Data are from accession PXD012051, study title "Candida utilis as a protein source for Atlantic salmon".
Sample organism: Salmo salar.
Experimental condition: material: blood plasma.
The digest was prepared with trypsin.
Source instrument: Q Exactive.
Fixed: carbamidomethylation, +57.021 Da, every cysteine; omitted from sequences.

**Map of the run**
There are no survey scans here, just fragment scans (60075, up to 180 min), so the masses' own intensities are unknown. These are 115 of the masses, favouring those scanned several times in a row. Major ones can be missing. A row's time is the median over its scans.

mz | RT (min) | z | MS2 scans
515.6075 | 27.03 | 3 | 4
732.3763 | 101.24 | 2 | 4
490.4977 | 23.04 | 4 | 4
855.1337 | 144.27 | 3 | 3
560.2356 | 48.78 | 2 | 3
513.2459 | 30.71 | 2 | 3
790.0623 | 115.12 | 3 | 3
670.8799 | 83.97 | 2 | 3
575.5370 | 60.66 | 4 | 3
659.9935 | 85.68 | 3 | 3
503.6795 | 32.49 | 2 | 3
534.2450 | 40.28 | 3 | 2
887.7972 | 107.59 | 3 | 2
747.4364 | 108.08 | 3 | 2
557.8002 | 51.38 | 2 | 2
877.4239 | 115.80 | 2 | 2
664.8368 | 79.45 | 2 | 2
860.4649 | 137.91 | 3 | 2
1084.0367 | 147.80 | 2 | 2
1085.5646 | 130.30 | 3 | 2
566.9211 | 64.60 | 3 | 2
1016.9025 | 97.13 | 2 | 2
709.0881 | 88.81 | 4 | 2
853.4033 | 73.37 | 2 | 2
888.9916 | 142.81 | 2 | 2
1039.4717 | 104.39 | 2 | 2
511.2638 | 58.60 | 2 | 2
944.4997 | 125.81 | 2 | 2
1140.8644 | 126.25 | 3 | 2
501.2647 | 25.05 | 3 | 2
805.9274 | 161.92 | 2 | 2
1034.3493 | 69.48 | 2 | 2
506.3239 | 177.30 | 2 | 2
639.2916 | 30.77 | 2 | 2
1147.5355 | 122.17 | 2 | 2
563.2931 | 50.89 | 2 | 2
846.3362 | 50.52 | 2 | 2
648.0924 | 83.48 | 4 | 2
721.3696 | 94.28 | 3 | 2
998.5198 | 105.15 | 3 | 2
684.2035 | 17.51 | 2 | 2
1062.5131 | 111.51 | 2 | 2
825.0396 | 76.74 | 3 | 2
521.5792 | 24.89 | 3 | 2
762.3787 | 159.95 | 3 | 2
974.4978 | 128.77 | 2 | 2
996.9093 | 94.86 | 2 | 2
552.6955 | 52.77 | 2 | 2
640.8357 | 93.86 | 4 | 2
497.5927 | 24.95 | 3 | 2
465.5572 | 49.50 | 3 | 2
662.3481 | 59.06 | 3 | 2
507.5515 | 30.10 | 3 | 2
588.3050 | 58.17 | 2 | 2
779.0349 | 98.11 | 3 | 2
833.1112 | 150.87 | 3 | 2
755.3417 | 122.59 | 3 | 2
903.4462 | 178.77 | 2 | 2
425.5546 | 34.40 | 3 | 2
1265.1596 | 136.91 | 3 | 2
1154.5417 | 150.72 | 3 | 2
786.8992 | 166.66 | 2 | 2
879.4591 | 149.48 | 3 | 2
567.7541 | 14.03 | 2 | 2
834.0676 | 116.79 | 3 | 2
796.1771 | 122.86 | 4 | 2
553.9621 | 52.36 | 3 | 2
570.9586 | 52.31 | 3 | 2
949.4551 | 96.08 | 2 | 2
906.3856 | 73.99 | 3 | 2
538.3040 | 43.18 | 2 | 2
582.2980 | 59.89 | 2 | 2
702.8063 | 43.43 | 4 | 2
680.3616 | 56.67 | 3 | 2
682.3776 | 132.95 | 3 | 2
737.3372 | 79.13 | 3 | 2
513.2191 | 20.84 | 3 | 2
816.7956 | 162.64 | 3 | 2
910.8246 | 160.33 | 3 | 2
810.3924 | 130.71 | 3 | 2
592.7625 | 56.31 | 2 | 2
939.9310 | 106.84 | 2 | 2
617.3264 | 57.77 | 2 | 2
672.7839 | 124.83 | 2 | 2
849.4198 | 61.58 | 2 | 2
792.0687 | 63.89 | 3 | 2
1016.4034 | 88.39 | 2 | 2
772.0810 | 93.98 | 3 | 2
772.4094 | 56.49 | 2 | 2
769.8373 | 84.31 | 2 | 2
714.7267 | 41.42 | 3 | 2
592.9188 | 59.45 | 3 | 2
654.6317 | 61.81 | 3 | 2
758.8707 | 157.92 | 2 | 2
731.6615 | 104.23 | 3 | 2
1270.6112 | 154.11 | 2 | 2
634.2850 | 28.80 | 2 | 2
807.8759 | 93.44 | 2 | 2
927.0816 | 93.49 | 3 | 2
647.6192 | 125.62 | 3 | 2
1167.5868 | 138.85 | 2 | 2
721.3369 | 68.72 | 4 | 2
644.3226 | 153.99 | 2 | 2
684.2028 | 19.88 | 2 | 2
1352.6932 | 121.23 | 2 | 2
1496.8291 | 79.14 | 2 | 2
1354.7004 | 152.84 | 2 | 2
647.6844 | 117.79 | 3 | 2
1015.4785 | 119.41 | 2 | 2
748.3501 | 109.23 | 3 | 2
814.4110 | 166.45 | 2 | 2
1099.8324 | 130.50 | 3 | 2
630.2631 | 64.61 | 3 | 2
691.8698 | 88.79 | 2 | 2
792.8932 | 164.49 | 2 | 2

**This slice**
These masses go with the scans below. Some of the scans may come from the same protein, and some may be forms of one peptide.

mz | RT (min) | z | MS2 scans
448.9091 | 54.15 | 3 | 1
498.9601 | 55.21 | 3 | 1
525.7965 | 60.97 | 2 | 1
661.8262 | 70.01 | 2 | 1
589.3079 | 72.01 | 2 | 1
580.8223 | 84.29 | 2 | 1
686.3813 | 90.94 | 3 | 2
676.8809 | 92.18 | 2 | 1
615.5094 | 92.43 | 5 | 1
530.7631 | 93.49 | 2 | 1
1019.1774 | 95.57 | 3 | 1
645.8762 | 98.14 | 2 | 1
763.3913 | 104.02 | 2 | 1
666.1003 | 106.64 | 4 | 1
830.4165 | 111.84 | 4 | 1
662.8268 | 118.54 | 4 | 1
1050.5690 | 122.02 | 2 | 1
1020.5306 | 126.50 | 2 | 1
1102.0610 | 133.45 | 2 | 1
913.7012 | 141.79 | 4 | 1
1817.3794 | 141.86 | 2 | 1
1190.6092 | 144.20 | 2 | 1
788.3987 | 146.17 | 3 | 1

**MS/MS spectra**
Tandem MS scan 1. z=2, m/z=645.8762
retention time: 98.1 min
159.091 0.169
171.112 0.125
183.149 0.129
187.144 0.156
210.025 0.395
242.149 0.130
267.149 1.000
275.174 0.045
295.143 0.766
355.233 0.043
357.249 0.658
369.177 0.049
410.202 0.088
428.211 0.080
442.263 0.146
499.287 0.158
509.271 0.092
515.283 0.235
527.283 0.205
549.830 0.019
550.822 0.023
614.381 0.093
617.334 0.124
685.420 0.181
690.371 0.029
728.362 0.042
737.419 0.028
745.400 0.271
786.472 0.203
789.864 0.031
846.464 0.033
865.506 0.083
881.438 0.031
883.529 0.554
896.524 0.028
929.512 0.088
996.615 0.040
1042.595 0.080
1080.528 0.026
Assignments:
y3 +PLK 357.25
y6 +TGV 614.38
y7 +A 685.42
y8 +T 786.47
y9 +P 883.53
y9++ 442.26
y10 +L 996.62
b2 +FF 295.14
y9-H2O 865.51
a2 267.15
int(PTATG) 428.21
int(PTATGV) 527.28
Best match: FFLPTATGVPLK
Confidence: 99%
Other possibilities: nothing close

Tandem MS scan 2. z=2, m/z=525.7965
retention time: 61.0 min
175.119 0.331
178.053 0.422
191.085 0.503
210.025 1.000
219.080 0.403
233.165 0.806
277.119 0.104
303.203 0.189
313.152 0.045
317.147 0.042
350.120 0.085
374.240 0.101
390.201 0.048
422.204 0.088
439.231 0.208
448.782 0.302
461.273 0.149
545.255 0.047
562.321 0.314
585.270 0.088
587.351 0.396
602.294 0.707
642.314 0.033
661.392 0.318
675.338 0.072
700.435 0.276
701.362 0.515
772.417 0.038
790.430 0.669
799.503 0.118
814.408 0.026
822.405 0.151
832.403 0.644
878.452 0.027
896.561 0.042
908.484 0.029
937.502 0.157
Assignments:
y3 +GVK 303.20
y4 +A 374.24
y5 +S 461.27
y6 +T 562.32
y7 +V 661.39
y8 +E 790.43
y9 +F 937.50
b3 +LFE 390.20
y8-H2O 772.42
a2 233.17
int(TSAG) 317.15
Best match: LFEVTSAGVK
Confidence: 99%
Other possibilities: nothing close

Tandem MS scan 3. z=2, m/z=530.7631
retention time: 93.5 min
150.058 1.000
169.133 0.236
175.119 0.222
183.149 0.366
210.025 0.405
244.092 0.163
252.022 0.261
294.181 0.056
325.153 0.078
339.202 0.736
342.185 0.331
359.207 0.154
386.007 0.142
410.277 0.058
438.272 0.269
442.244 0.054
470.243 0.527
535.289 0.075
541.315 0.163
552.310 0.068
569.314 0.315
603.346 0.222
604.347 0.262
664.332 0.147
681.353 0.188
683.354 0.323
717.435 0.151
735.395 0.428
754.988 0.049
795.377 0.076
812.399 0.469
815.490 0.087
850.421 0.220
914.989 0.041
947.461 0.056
Assignments:
y1 +M 150.06
b3 +MPL 342.19
b4 +Q 470.24
b5 +V 569.31
b6 +N 683.35
b7 +E 812.40
b7-NH3 795.38
a5 541.32
int(PLQ) 339.20
int(PLQV) 438.27
int(PLQVNE) 681.35
Best match: MPLQVNEVM
Confidence: 99%
Other possibilities: nothing close

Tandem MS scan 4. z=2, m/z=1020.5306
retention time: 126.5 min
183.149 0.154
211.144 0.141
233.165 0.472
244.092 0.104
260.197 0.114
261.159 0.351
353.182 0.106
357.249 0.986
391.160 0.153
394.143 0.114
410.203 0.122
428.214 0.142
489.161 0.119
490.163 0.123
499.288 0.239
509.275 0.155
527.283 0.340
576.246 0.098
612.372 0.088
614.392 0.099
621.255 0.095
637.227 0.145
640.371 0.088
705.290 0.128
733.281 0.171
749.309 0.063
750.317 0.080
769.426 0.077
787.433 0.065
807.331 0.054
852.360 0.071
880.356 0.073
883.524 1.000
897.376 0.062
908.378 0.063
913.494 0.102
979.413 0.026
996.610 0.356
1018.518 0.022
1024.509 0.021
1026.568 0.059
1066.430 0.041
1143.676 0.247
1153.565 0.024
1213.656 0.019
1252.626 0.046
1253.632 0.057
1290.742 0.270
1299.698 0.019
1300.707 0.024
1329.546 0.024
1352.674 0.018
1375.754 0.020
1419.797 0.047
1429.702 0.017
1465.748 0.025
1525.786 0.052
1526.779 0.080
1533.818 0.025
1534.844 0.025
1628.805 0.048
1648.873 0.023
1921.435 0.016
Compared with scan 1, the neutral mass is about 749.31 Da heavier. The peaks in common include that scan's y3, y6, y9 and y10.
Assignments:
y2 +LK 260.20
y3 +P 357.25
y6 +TGV 614.39
y9 +PTA 883.52
y10 +L 996.61
y11 +F 1143.68
y12 +F 1290.74
y13 +E 1419.80
y14 +N 1533.82
y15 +D 1648.87
b2 +IF 261.16
b6 750.32
b7 +F 897.38
b6-NH3 733.28
b7-NH3 880.36
a2 233.17
int(LP-CO) 183.15
int(LP) 211.14
int(NE) 244.09
int(NEF) 391.16
int(FMD) 394.14
int(PTATG) 428.21
int(MDNE) 490.16
int(PTATGV) 527.28
Best match: IFMDNEFFLPTATGVPLK
Confidence: 99%
Other possibilities: nothing close

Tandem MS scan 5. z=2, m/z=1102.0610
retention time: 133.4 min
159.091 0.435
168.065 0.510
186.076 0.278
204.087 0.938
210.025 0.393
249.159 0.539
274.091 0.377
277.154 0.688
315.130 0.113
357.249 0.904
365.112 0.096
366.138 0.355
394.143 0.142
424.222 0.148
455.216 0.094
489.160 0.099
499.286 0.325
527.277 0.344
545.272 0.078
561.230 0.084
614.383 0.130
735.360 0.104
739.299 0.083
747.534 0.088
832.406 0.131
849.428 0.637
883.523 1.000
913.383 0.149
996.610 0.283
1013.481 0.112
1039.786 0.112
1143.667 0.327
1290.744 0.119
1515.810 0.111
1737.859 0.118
Relative to scan 4, this peptide measures about 163.06 Da heavier. Recurring here: that scan's y3, y6, y9, y10, y11 and y12. Shifted by that mass: that scan's b2 to 424.22 (b3 here), b6 to 913.38 (b7 here).
Assignments:
y3 +PLK 357.25
y6 +TGV 614.38
y9 +PTA 883.52
y10 +L 996.61
y11 +F 1143.67
y12 +F 1290.74
b2 +YI 277.15
b3 +F 424.22
b7 913.38
y14-H2O 1515.81
a2 249.16
int(FMD) 394.14
Best match: YIFMDNEFFLPTATGVPLK
Confidence: 90%
Other possibilities: nothing close

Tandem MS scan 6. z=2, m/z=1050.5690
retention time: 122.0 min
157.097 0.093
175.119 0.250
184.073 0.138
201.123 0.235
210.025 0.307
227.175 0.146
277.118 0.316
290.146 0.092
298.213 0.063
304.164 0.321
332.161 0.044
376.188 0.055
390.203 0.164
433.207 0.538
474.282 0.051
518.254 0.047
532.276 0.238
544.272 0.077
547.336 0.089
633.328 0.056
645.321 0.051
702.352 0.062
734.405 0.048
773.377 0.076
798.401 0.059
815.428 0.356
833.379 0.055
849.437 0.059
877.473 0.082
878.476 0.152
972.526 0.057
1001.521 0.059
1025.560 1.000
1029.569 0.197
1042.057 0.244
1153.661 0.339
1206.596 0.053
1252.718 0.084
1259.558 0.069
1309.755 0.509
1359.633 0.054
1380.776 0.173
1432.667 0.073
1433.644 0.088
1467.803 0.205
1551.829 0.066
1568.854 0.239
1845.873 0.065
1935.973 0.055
Assignments:
y1 +R 175.12
y2 +D 290.15
y4 +VE 518.25
y7 +PSL 815.43
y9 +PI 1025.56
y10 +K 1153.66
y11 +V 1252.72
y12 +G 1309.76
y13 +A 1380.78
y14 +S 1467.80
y14++ 734.41
y15 +T 1568.85
y18++ +FEV 972.53
b1 +(carb)-L 157.10
b2 +F 304.16
b3 +E 433.21
b4 +V 532.28
b5 +T 633.33
y7-NH3 798.40
y15-NH3 1551.83
b6-H2O 702.35
b7-H2O 773.38
prec-NH3++ 1042.06
int(VT) 201.12
int(FE) 277.12
int(FEV) 376.19
Best match: (carb)-LFEVTSAGVKPIPSLVEDR
Confidence: 90%
Other possibilities: nothing close

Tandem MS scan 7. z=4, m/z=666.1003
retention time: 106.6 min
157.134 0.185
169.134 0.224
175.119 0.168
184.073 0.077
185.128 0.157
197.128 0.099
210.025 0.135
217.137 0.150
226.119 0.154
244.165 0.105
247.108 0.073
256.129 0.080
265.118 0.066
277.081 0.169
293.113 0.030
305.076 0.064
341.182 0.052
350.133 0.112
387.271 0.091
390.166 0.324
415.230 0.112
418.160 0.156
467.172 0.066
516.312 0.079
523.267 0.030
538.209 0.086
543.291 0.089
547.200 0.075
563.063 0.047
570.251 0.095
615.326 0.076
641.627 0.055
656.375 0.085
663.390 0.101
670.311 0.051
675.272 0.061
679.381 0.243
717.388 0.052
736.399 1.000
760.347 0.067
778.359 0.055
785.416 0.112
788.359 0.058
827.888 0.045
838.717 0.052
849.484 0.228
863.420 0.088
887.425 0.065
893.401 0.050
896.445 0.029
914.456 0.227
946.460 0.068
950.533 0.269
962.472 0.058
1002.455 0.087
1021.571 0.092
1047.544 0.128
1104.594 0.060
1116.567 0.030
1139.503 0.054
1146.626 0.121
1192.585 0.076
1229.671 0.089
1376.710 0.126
Assignments:
y1 +R 175.12
y3 +IV 387.27
y4 +E 516.31
y5 +Y 679.38
y6 +G 736.40
y7 +I 849.48
y8 +T 950.53
y9 +A 1021.57
b2 +LA 185.13
b6 663.39
b10 1047.54
b11 +V 1146.63
b13 +TE 1376.71
y10-H2O 1104.59
y20-NH3++ 1116.57
b12-H2O 1229.67
b12-H2O++ 615.33
a2 157.13
int(YT-H2O) 247.11
int(PTG) 256.13
int(YT) 265.12
int(EY) 293.11
int(GYE) 350.13
Best match: LAVELHPTGEVTEYTATIGYEIVR
Confidence: 99%
Other possibilities: nothing close

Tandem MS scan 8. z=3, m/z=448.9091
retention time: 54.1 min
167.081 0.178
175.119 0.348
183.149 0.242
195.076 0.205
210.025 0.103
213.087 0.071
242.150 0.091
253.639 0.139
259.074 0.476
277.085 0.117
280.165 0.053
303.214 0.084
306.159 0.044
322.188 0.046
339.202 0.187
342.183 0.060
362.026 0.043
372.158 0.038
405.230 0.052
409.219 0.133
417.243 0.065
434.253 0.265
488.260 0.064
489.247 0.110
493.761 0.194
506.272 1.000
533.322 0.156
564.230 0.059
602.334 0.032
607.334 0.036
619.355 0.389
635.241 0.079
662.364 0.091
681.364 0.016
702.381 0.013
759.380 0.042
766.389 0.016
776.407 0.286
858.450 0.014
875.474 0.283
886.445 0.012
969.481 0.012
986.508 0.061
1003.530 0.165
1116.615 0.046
Assignments:
y1 +R 175.12
y2 +K 303.21
y3 +M 434.25
y4 +V 533.32
y5 +E 662.36
y6 +N 776.41
y7 +V 875.47
y8 +Q 1003.53
y9 +L 1116.62
y10++ +P 607.33
y10+++ 405.23
b3 +MPL 342.18
y6-NH3 759.38
y7-NH3 858.45
y8-NH3 986.51
y8-NH3++ 493.76
int(PLQ) 339.20
Best match: MPLQVNEVMKR
Confidence: 99%
Other possibilities: nothing close
Probable co-eluting peptide: EM(ox)LPSFR/2 at m/z 448.22, with b2 277.09, y2 322.19, y3 409.22, y4 506.27, y5 619.36, y6 766.39

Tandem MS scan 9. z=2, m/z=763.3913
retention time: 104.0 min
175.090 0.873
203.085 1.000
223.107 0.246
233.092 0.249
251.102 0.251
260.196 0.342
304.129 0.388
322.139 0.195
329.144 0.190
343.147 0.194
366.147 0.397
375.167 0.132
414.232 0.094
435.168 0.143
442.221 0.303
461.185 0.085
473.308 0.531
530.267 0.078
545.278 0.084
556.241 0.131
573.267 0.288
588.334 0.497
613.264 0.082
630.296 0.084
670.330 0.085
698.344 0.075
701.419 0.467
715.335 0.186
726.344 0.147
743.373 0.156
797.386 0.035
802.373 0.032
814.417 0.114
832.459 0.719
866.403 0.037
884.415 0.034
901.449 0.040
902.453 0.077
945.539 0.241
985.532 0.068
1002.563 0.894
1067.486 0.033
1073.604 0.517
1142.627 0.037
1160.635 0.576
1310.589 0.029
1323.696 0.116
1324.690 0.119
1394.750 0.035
Assignments:
y2 +LK 260.20
y4 +NV 473.31
y5 +D 588.33
y6 +I 701.42
y7 +M 832.46
y8 +L 945.54
y9 +G 1002.56
y10 +A 1073.60
y11 +S 1160.64
y12 +Y 1323.70
b2 +MA 203.09
b3 +Y 366.15
y9-NH3 985.53
y11-H2O 1142.63
b4-H2O 435.17
a2 175.09
int(YS-CO) 223.11
int(YS-H2O) 233.09
int(YS) 251.10
int(AYS-H2O) 304.13
int(AYS) 322.14
int(DNV) 329.14
y12 isotope 1324.69
Best match: MAYSAGLMIDNVLK
Confidence: 99%
Other possibilities: nothing close

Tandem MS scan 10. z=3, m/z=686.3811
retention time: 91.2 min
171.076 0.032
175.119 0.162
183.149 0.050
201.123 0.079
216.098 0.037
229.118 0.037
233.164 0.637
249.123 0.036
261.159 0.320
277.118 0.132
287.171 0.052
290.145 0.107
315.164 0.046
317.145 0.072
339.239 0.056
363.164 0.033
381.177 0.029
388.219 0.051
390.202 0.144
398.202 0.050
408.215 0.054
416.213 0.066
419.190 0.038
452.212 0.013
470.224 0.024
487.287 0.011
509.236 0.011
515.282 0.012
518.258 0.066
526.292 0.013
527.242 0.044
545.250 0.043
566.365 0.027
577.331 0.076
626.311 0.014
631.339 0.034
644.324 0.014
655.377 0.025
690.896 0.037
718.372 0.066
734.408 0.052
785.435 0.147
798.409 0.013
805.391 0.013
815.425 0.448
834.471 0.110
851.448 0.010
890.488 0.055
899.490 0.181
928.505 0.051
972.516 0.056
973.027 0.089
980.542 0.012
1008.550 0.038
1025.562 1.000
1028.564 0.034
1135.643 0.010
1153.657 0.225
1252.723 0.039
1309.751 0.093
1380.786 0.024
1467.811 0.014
Relative to scan 6, this peptide measures about 43.00 Da lighter. Recurring here: scan 6's y9, y10, y11, y12, y13, y14, y14++ and y18++. Moved by the same mass: that scan's b2 to 261.16, b3 to 390.20.
Assignments:
y1 +R 175.12
y2 +D 290.15
y3 +E 419.19
y4 +V 518.26
y5 +L 631.34
y6 +S 718.37
y7 +P 815.43
y7++ 408.22
y8 +I 928.51
y9 +P 1025.56
y10 +K 1153.66
y10++ 577.33
y11 +V 1252.72
y12 +G 1309.75
y12++ 655.38
y13 +A 1380.79
y13++ 690.90
y14 +S 1467.81
y14++ 734.41
y16++ +VT 834.47
y18++ +FE 972.52
b2 +LF 261.16
b3 +E 390.20
y10-H2O 1135.64
a2 233.16
int(VT) 201.12
int(SAG) 216.10
int(EV) 229.12
int(FE-CO) 249.12
int(FE) 277.12
int(SAGV) 315.16
int(TSAG) 317.15
int(KPI) 339.24
Best match: LFEVTSAGVKPIPSLVEDR
Confidence: 99%
Other possibilities: nothing close

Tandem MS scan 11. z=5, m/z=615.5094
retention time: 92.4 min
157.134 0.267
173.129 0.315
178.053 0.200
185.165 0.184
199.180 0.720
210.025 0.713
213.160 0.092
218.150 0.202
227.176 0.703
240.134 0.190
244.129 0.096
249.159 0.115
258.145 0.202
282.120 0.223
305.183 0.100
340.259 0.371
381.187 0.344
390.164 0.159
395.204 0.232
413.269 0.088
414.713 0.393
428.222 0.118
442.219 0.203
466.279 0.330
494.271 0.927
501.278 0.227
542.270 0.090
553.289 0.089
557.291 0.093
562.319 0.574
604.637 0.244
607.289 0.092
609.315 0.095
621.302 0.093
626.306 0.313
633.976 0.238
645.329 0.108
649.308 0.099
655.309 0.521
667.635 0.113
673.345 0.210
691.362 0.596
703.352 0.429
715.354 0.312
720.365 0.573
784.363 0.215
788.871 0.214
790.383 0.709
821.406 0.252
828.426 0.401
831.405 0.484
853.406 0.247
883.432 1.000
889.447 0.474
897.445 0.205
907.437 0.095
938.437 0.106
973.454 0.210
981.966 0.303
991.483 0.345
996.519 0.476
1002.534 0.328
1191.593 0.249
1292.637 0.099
Assignments:
y2 +AK 218.15
y3 +S 305.18
y6 +SGL 562.32
y7 +E 691.36
y8 +H 828.43
y8++ 414.71
y9 +Y 991.48
y11 +SL 1191.59
y12 +T 1292.64
y13++ +H 715.35
y14++ +M(ox) 788.87
y15++ +E 853.41
y17++ +GL 938.44
y18++ +S 981.97
b3 +VGS 244.13
b4 +H 381.19
b5 +I 494.27
b7 +PE 720.37
b8 +Y 883.43
b8++ 442.22
b9 +L 996.52
y7-H2O 673.35
y18-NH3++ 973.45
a5 466.28
int(LL-CO) 199.18
int(LL) 227.18
int(LSG-H2O) 240.13
int(LSG) 258.15
int(GSH) 282.12
int(PEY) 390.16
int(GSHI) 395.20
Best match: VGSHIPEYLLSGLEM(ox)HTSLYHESGLSAK with an M+2 precursor
Confidence: 98%
Other possibilities: nothing close

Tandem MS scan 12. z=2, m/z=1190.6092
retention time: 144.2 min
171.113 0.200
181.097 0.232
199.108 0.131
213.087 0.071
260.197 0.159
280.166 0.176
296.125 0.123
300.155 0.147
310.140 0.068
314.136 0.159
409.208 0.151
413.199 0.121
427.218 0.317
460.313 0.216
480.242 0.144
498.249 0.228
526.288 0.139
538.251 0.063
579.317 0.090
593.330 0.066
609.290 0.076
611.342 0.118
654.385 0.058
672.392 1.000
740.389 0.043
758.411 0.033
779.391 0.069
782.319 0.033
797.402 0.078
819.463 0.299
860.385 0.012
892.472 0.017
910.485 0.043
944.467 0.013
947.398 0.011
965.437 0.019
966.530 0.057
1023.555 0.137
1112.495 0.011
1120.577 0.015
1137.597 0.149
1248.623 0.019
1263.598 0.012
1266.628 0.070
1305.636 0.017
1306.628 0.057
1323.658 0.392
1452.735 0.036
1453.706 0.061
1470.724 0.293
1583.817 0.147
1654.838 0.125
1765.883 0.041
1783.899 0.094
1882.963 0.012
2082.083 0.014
Assignments:
y2 +LK 260.20
y4 +TV 460.31
y6 +PD 672.39
y7 +F 819.46
y8 +F 966.53
y9 +G 1023.56
y10 +N 1137.60
y11 +E 1266.63
y12 +G 1323.66
y13 +F 1470.72
y14 +L 1583.82
y15 +A 1654.84
y16 +E 1783.90
y17 +V 1882.96
b2 +GL 171.11
b3 +E 300.16
b5 +PT 498.25
b8 +VEA 797.40
b9 +L 910.49
y6-H2O 654.39
y10-NH3 1120.58
y11-H2O 1248.62
y12-H2O 1305.64
y12-NH3 1306.63
y13-H2O 1452.74
y13-NH3 1453.71
y16-H2O 1765.88
b5-H2O 480.24
b6-H2O 579.32
b8-H2O 779.39
b9-H2O 892.47
int(PT-H2O) 181.10
int(PT) 199.11
int(PD) 213.09
int(PDT-H2O) 296.13
int(PDT) 314.14
int(EPTV) 427.22
int(PDTVL) 526.29
int(PTVEAL) 611.34
Best match: GLEPTVEALFGENGFFPDTVLK
Confidence: 99%
Other possibilities: nothing close

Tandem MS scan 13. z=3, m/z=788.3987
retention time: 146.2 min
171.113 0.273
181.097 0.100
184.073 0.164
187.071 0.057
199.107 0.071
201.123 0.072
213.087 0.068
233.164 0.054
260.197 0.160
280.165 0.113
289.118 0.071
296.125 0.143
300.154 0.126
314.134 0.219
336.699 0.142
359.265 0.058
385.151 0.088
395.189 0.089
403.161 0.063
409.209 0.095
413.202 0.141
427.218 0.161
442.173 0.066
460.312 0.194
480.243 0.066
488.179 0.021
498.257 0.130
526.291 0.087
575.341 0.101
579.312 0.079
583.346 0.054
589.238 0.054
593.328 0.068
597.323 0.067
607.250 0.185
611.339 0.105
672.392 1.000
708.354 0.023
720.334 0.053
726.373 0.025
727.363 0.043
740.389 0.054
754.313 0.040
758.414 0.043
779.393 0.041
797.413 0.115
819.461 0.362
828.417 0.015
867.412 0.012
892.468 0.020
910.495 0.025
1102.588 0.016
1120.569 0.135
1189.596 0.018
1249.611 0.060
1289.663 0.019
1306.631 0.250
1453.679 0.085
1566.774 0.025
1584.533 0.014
Relative to scan 12, the neutral mass is about 17.03 Da lighter. The peaks in common include scan 12's b3, b5, b8, b9, y2, y4, y6 and y7. Moved by the same mass: that scan's y10 to 1120.57, y11 to 1249.61, y12 to 1306.63, y14 to 1566.77.
Assignments:
y2 +LK 260.20
y3 +V 359.27
y4 +T 460.31
y5 +D 575.34
y6 +P 672.39
y6++ 336.70
y7 +F 819.46
y10 +N(-nh3)GF 1120.57
y11 +E 1249.61
y12 +G 1306.63
y14 +LF 1566.77
b2 +GL 171.11
b3 +E 300.15
b5 +PT 498.26
b6 +V 597.32
b7 +E 726.37
b8 +A 797.41
b9 +L 910.50
b5-H2O 480.24
b6-H2O 579.31
b7-H2O 708.35
b8-H2O 779.39
b9-H2O 892.47
int(PT-H2O) 181.10
int(GE) 187.07
int(PT) 199.11
int(TV) 201.12
int(PD) 213.09
int(PDT-H2O) 296.13
int(PDT) 314.13
int(PDTV) 413.20
int(EPTV) 427.22
int(PDTVL) 526.29
int(PTVEAL) 611.34
Best match: GLEPTVEALFGEN(-nh3)GFFPDTVLK
Confidence: 70%
Other possibilities: nothing close

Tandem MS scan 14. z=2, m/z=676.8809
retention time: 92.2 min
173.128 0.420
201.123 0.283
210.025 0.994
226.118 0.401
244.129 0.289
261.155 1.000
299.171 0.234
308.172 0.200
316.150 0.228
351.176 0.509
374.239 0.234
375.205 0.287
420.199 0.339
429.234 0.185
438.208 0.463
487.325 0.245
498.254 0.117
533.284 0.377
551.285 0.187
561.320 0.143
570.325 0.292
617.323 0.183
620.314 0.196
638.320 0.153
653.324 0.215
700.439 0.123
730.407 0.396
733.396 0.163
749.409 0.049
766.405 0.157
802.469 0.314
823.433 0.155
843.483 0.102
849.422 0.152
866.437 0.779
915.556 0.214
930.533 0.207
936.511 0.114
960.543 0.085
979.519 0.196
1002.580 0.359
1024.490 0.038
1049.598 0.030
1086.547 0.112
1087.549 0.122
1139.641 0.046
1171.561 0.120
Assignments:
y2 +NK 261.16
y3 +I 374.24
y4 +L 487.33
y7 +SID 802.47
y8 +I 915.56
y9 +S 1002.58
y10 +H 1139.64
y10++ 570.33
b3 +(carb)-GIH 351.18
b4 +S 438.21
b5 +I 551.29
b6 +S 638.32
b8 +ID 866.44
b9 +L 979.52
y2-NH3 244.13
y10-H2O++ 561.32
b4-H2O 420.20
b5-H2O 533.28
b6-H2O 620.31
b7-H2O 733.40
int(SI-CO) 173.13
int(SI) 201.12
int(SID) 316.15
int(ISID) 429.23
Best match: (carb)-GIHSISIDLINK
Confidence: 90%
Other possibilities: nothing close

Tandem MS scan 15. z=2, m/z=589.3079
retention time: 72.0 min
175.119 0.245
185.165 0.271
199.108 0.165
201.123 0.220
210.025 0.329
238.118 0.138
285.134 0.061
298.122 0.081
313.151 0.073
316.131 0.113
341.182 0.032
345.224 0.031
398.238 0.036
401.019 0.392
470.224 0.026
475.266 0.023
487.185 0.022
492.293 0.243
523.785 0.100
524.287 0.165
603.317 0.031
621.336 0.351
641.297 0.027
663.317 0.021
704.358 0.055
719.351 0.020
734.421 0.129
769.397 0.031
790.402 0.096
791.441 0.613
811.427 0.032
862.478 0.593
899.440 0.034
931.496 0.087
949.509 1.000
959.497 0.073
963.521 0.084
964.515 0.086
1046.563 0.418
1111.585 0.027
Assignments:
y1 +R 175.12
y3 +VA 345.22
y4 +F 492.29
y5 +E 621.34
y6 +I 734.42
y7 +G 791.44
y8 +A 862.48
y9 +S 949.51
y10 +P 1046.56
y10++ 523.79
b3 +MPS 316.13
y9-H2O 931.50
b3-H2O 298.12
int(PSAG) 313.15
Best match: MPSAGIEFVAR
Confidence: 99%
Other possibilities: nothing close

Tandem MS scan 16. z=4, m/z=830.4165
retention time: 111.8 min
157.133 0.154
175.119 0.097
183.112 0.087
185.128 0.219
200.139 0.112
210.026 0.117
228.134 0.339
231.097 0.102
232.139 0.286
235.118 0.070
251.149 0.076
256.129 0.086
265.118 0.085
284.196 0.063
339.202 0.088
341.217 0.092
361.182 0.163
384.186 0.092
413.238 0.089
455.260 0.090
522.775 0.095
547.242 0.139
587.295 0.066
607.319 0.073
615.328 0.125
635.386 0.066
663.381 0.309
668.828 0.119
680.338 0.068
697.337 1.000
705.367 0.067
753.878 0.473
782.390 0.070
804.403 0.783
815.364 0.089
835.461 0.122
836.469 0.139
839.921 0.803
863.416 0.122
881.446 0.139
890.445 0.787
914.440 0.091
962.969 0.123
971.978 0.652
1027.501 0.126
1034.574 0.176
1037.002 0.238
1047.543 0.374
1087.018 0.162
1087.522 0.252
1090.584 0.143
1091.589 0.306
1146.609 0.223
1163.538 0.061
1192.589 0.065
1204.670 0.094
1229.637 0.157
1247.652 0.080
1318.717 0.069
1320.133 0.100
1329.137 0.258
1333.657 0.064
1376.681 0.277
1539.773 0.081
Relative to scan 7, this peptide measures about 657.26 Da heavier. The peaks in common include that scan's b2, b6, b10, b11 and y1.
Assignments:
y1 +R 175.12
y2 +G 232.14
y3 +E 361.18
y5 +GE 547.24
y9++ 522.78
y10++ +E 587.30
y11++ +Y 668.83
y12++ +G 697.34
y13++ +I 753.88
y14++ +T 804.40
y15++ +A 839.92
y16++ +T 890.45
y17++ +Y 971.98
y19++ +TE 1087.02
b2 +LA 185.13
b3 +V 284.20
b4 +E 413.24
b6 +LH 663.38
b10 1047.54
b11 +V 1146.61
b12 +T 1247.65
b14 +EY 1539.77
y5-H2O++ 265.12
y7-NH3 815.36
y16-H2O++ 881.45
y17-H2O++ 962.97
y24-NH3++ 1320.13
b12-H2O 1229.64
b12-H2O++ 615.33
a2 157.13
a6 635.39
int(TE) 231.10
int(HP) 235.12
int(LH) 251.15
int(PTG) 256.13
y19++ isotope 1087.52
Best match: LAVELHPTGEVTEYTATIGYEIVREGEEGR
Confidence: 99%
Other possibilities: nothing close

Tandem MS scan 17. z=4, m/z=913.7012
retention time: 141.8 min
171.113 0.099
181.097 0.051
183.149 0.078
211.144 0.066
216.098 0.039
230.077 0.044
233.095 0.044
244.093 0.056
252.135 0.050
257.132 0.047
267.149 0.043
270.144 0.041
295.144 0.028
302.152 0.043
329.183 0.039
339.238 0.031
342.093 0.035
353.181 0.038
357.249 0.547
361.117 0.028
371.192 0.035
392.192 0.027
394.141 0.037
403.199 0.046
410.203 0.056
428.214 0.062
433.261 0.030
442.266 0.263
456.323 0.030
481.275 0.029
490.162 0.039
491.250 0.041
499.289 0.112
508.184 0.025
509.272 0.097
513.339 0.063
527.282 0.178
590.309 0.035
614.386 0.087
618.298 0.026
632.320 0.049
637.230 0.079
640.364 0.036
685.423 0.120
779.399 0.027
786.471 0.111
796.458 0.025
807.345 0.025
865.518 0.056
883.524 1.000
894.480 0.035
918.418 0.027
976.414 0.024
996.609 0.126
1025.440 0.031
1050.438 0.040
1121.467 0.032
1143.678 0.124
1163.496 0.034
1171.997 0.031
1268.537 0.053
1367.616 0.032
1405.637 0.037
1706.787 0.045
Assignments:
y3 +PLK 357.25
y4 +V 456.32
y5 +G 513.34
y6 +T 614.39
y7 +A 685.42
y8 +T 786.47
y9 +P 883.52
y9++ 442.27
y10 +L 996.61
y11 +F 1143.68
b2 +GL 171.11
b3 +M 302.15
b4 +T 403.20
b15 1706.79
y3-H2O 339.24
y9-H2O 865.52
y9-H2O++ 433.26
b16-H2O++ 918.42
int(LP-CO) 183.15
int(LP) 211.14
int(TN) 216.10
int(DN) 230.08
int(MT) 233.10
int(NE) 244.09
int(PTA-H2O) 252.14
int(FF-CO) 267.15
int(PTA) 270.14
int(FF) 295.14
int(ATGV) 329.18
int(PTAT) 371.19
int(PTATG) 428.21
int(PTATGV) 527.28
Best match: GLMTNTDNEVFAHYIFM(ox)DNEFFLPTATGVPLK with an M+3 precursor
Confidence: 80%
Other possibilities: GLMTNTDNEVFAHYIFM(ox)DN(deam)EFFLPTATGVPLK with an M+2 precursor 5%
Either deamidation, or the instrument picked a heavier isotope.

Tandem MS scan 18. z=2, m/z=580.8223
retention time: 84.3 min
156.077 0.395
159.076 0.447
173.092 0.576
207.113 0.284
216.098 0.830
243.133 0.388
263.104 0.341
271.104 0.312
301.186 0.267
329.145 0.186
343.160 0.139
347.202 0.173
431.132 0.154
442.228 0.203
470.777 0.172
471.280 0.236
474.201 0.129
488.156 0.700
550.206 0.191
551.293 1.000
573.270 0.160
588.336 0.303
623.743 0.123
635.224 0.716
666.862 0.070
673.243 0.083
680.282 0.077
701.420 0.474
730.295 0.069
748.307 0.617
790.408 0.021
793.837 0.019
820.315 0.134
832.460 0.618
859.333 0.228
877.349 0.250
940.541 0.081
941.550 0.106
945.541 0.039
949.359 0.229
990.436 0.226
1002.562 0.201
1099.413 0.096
Compared with scan 9, the neutral mass is about 365.14 Da lighter. Recurring here: that scan's y5, y6, y7, y8 and y9.
Assignments:
y5 588.34
y6 +I 701.42
y7 +M 832.46
y8 +L 945.54
y9 +G 1002.56
b2 +SA 159.08
b3 +G 216.10
int(DNV) 329.15
int(IDN) 343.16
int(IDNV) 442.23
int(MIDN) 474.20
Best match: SAGLMIDNVLK
Confidence: 99%
Other possibilities: nothing close

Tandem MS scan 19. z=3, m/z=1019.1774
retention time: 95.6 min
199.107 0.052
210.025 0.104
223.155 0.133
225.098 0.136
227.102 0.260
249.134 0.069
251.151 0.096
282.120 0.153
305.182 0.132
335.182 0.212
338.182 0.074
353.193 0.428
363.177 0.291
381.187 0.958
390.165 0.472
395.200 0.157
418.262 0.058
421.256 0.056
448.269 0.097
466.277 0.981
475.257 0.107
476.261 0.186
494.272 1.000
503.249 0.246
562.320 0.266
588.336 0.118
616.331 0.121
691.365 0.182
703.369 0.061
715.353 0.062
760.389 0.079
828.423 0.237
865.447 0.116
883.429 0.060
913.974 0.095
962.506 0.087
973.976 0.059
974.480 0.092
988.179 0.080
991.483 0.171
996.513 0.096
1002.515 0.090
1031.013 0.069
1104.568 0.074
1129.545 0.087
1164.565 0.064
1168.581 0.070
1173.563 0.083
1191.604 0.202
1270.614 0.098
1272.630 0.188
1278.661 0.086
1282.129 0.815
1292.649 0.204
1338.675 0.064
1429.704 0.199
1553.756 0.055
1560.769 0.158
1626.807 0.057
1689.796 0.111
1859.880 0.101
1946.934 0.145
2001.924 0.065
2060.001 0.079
Assignments:
y3 +SAK 305.18
y4 +L 418.26
y6 +SG 562.32
y7 +E 691.37
y8 +H 828.42
y9 +Y 991.48
y10 +L 1104.57
y11 +S 1191.60
y12 +T 1292.65
y13 +H 1429.70
y13++ 715.35
y14 +M 1560.77
y15 +E 1689.80
y17 +GL 1859.88
y18 +S 1946.93
y18++ 973.98
y19 +L 2060.00
y21++ +YL 1168.58
b4 381.19
b5 +I 494.27
b8 +PEY 883.43
b9 +L 996.51
b15 1626.81
y23-H2O++ 1272.63
b4-H2O 363.18
b5-H2O 476.26
b23-H2O++ 1282.13
a4 353.19
a5 466.28
int(PE-CO) 199.11
int(HI-CO) 223.16
int(SH) 225.10
int(PE) 227.10
int(HI) 251.15
int(GSH) 282.12
int(SHI) 338.18
int(PEY) 390.17
int(IPEY) 503.25
int(PEYLL) 616.33
int(PEYLLS) 703.37
y18++ isotope 974.48
Best match: VGSHIPEYLLSGLEMHTSLYHESGLSAK
Confidence: 99%
Other possibilities: nothing close

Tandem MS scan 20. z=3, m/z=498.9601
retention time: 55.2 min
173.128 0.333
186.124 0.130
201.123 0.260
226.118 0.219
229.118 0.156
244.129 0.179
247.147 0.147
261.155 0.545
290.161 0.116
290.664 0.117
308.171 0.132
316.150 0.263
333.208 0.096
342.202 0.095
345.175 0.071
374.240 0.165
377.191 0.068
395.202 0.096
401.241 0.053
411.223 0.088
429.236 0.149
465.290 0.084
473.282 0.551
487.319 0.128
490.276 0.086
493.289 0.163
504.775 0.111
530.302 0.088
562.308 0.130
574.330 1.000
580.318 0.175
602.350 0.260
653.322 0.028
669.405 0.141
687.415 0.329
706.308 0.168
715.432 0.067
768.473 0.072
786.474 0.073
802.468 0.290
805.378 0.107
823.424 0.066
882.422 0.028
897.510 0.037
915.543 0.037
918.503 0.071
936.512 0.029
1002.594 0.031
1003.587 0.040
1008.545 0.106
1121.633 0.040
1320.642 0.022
Relative to scan 14, the neutral mass is about 142.11 Da heavier. Shared peaks include scan 14's y2, y3, y4, y7, y8 and y9. Shifted by that mass: scan 14's b3 to 493.29 (b5 here), b4 to 580.32 (b6 here), b8 to 1008.55 (b10 here), b9 to 1121.63 (b11 here).
Assignments:
y2 +NK 261.16
y3 +I 374.24
y4 +L 487.32
y5 +D 602.35
y6 +I 715.43
y7 +S 802.47
y8 +I 915.54
y9 +S 1002.59
b2 +GK 186.12
b5 +GIH 493.29
b5++ 247.15
b6 +S 580.32
b6++ 290.66
b10 1008.55
b10++ 504.78
b11 +L 1121.63
y2-NH3 244.13
b3-NH3 226.12
b6-H2O 562.31
a5 465.29
int(GIH) 308.17
int(SID) 316.15
int(IDL) 342.20
int(GIHS) 395.20
int(SISI) 401.24
int(ISID) 429.24
Best match: GKGIHSISIDLINK
Confidence: 99%
Other possibilities: nothing close
Probable co-eluting peptide: SKETMEVLTGQIR/3 at m/z 497.93, with b3 345.18, y4 473.28, y5 574.33, y6 687.42, b6 706.31, b7 805.38

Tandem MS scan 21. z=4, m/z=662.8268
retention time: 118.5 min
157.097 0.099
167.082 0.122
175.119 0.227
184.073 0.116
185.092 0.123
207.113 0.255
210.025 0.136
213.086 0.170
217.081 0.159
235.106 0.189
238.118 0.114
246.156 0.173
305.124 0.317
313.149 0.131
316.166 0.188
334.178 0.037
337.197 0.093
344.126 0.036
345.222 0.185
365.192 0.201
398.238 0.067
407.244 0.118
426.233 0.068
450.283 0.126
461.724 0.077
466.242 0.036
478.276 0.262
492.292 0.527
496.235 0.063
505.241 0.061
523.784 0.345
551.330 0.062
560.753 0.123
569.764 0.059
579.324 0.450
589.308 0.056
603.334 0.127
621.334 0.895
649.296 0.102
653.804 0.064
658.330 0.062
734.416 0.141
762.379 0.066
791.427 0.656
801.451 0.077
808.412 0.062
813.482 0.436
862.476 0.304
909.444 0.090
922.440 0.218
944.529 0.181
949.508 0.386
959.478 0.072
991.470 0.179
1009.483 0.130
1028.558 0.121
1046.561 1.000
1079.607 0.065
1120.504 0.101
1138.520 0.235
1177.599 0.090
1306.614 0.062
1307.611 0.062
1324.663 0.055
Relative to scan 15, the neutral mass is about 1470.68 Da heavier. Shared peaks include scan 15's y3, y4, y5, y6, y8, y9, y10 and y10++.
Assignments:
y1 +R 175.12
y2 +A 246.16
y3 +V 345.22
y4 +F 492.29
y5 +E 621.33
y6 +I 734.42
y8 +AG 862.48
y9 +S 949.51
y10 +P 1046.56
y10++ 523.78
y11 +M 1177.60
y11++ 589.31
y12 +F 1324.66
b4 365.19
b5 +I 478.28
b6 +T 579.32
b9 +PDM 922.44
b9++ 461.72
b10 +S 1009.48
b10++ 505.24
b11 +E 1138.52
b11++ 569.76
y10-H2O 1028.56
b10-H2O 991.47
b10-H2O++ 496.24
b11-H2O 1120.50
b11-H2O++ 560.75
b13-H2O 1306.61
b13-H2O++ 653.80
a4 337.20
a5 450.28
a6 551.33
int(PS-CO) 157.10
int(PS-H2O) 167.08
int(PS) 185.09
int(SF-CO) 207.11
int(PD) 213.09
int(SE) 217.08
int(SF) 235.11
int(PSAG) 313.15
int(VSF-H2O) 316.17
int(VSF) 334.18
int(PDM) 344.13
int(PSAGI) 426.23
b13-H2O isotope 1307.61
Best match: GGLHITPDMSEVSFMPSAGIEFVAR
Confidence: 99%
Other possibilities: nothing close

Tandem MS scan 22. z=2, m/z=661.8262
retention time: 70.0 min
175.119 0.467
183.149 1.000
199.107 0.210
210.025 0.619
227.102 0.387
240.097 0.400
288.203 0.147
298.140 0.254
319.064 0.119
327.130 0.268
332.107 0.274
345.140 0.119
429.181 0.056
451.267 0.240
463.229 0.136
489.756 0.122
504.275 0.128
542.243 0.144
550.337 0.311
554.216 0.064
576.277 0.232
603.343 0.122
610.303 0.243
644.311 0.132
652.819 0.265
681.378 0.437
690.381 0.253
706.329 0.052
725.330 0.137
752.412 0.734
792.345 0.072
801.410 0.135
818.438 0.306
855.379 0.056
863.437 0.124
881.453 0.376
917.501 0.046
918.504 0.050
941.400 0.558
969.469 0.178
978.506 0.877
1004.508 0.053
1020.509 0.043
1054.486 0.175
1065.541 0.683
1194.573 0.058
Assignments:
y1 +R 175.12
y2 +L 288.20
y3 +Y 451.27
y4 +V 550.34
y5 +M 681.38
y6 +A 752.41
y7 +E 881.45
y8 +P 978.51
y8++ 489.76
y9 +S 1065.54
y10 +E 1194.57
b3 +QES 345.14
y7-H2O 863.44
b2-H2O 240.10
b3-H2O 327.13
b5-NH3 554.22
prec-H2O++ 652.82
int(PE-CO) 199.11
int(PE) 227.10
int(PEA) 298.14
int(PEAM) 429.18
Best match: QESPEAMVYLR
Confidence: 99%
Other possibilities: nothing close

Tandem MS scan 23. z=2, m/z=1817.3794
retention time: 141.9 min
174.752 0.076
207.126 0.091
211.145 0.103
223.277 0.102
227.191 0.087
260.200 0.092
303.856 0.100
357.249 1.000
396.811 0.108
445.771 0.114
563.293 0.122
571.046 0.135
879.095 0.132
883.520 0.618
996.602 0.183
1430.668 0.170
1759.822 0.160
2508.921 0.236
Assignments:
y2 +LK 260.20
y3 +P 357.25
y9 883.52
y10 +L 996.60
int(LP) 211.15
Best match: GLMTNTDNEVFAHYIFMDNEFFLPTATGVPLK with an M+1 precursor
Confidence: 55%
Other possibilities: nothing close

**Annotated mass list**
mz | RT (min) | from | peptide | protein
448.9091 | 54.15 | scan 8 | MPLQVNEVMKR | apobb.1
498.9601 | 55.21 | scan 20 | GKGIHSISIDLINK | apobb.1
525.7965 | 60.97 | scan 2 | LFEVTSAGVK | apobb.1
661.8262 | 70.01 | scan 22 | QESPEAMVYLR | apobb.1
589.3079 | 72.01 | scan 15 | MPSAGIEFVAR | apobb.1
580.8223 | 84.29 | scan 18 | SAGLMIDNVLK | apobb.1
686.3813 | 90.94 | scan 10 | LFEVTSAGVKPIPSLVEDR | apobb.1
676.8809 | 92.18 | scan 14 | (carb)-GIHSISIDLINK | apobb.1
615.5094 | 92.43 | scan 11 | VGSHIPEYLLSGLEM(ox)HTSLYHESGLSAK with an M+2 precursor | apobb.1
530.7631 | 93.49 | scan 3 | MPLQVNEVM | apobb.1
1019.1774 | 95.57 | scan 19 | VGSHIPEYLLSGLEMHTSLYHESGLSAK | apobb.1
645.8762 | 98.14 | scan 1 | FFLPTATGVPLK | apobb.1
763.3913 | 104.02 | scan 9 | MAYSAGLMIDNVLK | apobb.1
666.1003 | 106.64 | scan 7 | LAVELHPTGEVTEYTATIGYEIVR | apobb.1
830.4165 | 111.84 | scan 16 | LAVELHPTGEVTEYTATIGYEIVREGEEGR | apobb.1
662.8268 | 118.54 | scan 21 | GGLHITPDMSEVSFMPSAGIEFVAR | apobb.1
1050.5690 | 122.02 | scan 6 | (carb)-LFEVTSAGVKPIPSLVEDR | apobb.1
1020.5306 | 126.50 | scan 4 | IFMDNEFFLPTATGVPLK | apobb.1
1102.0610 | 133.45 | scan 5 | YIFMDNEFFLPTATGVPLK | apobb.1
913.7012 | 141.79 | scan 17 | GLMTNTDNEVFAHYIFM(ox)DNEFFLPTATGVPLK with an M+3 precursor (uncertain) | apobb.1
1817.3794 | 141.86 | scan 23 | GLMTNTDNEVFAHYIFMDNEFFLPTATGVPLK with an M+1 precursor (uncertain) | apobb.1, if the peptide is right
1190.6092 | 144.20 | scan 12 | GLEPTVEALFGENGFFPDTVLK | apobb.1
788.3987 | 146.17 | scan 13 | GLEPTVEALFGEN(-nh3)GFFPDTVLK (uncertain) | apobb.1, if the peptide is right

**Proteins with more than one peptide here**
- Scans 1, 2, 3, 4, 5, 6, 7, 8, 9, 10, 11, 12, 14, 15, 16, 17, 18, 19, 20, 21 and 22: 19 peptides of Apolipoprotein B-100 isoform X1 (apobb.1, A0A1S3M8X5). These scans cover residues 667-688, 697-707, 743-753, 770-783, 792-823, 836-888, 916-934, 975-1004 and 1063-1076 of its 3630 residues. Scans 13 and 23 may belong here too.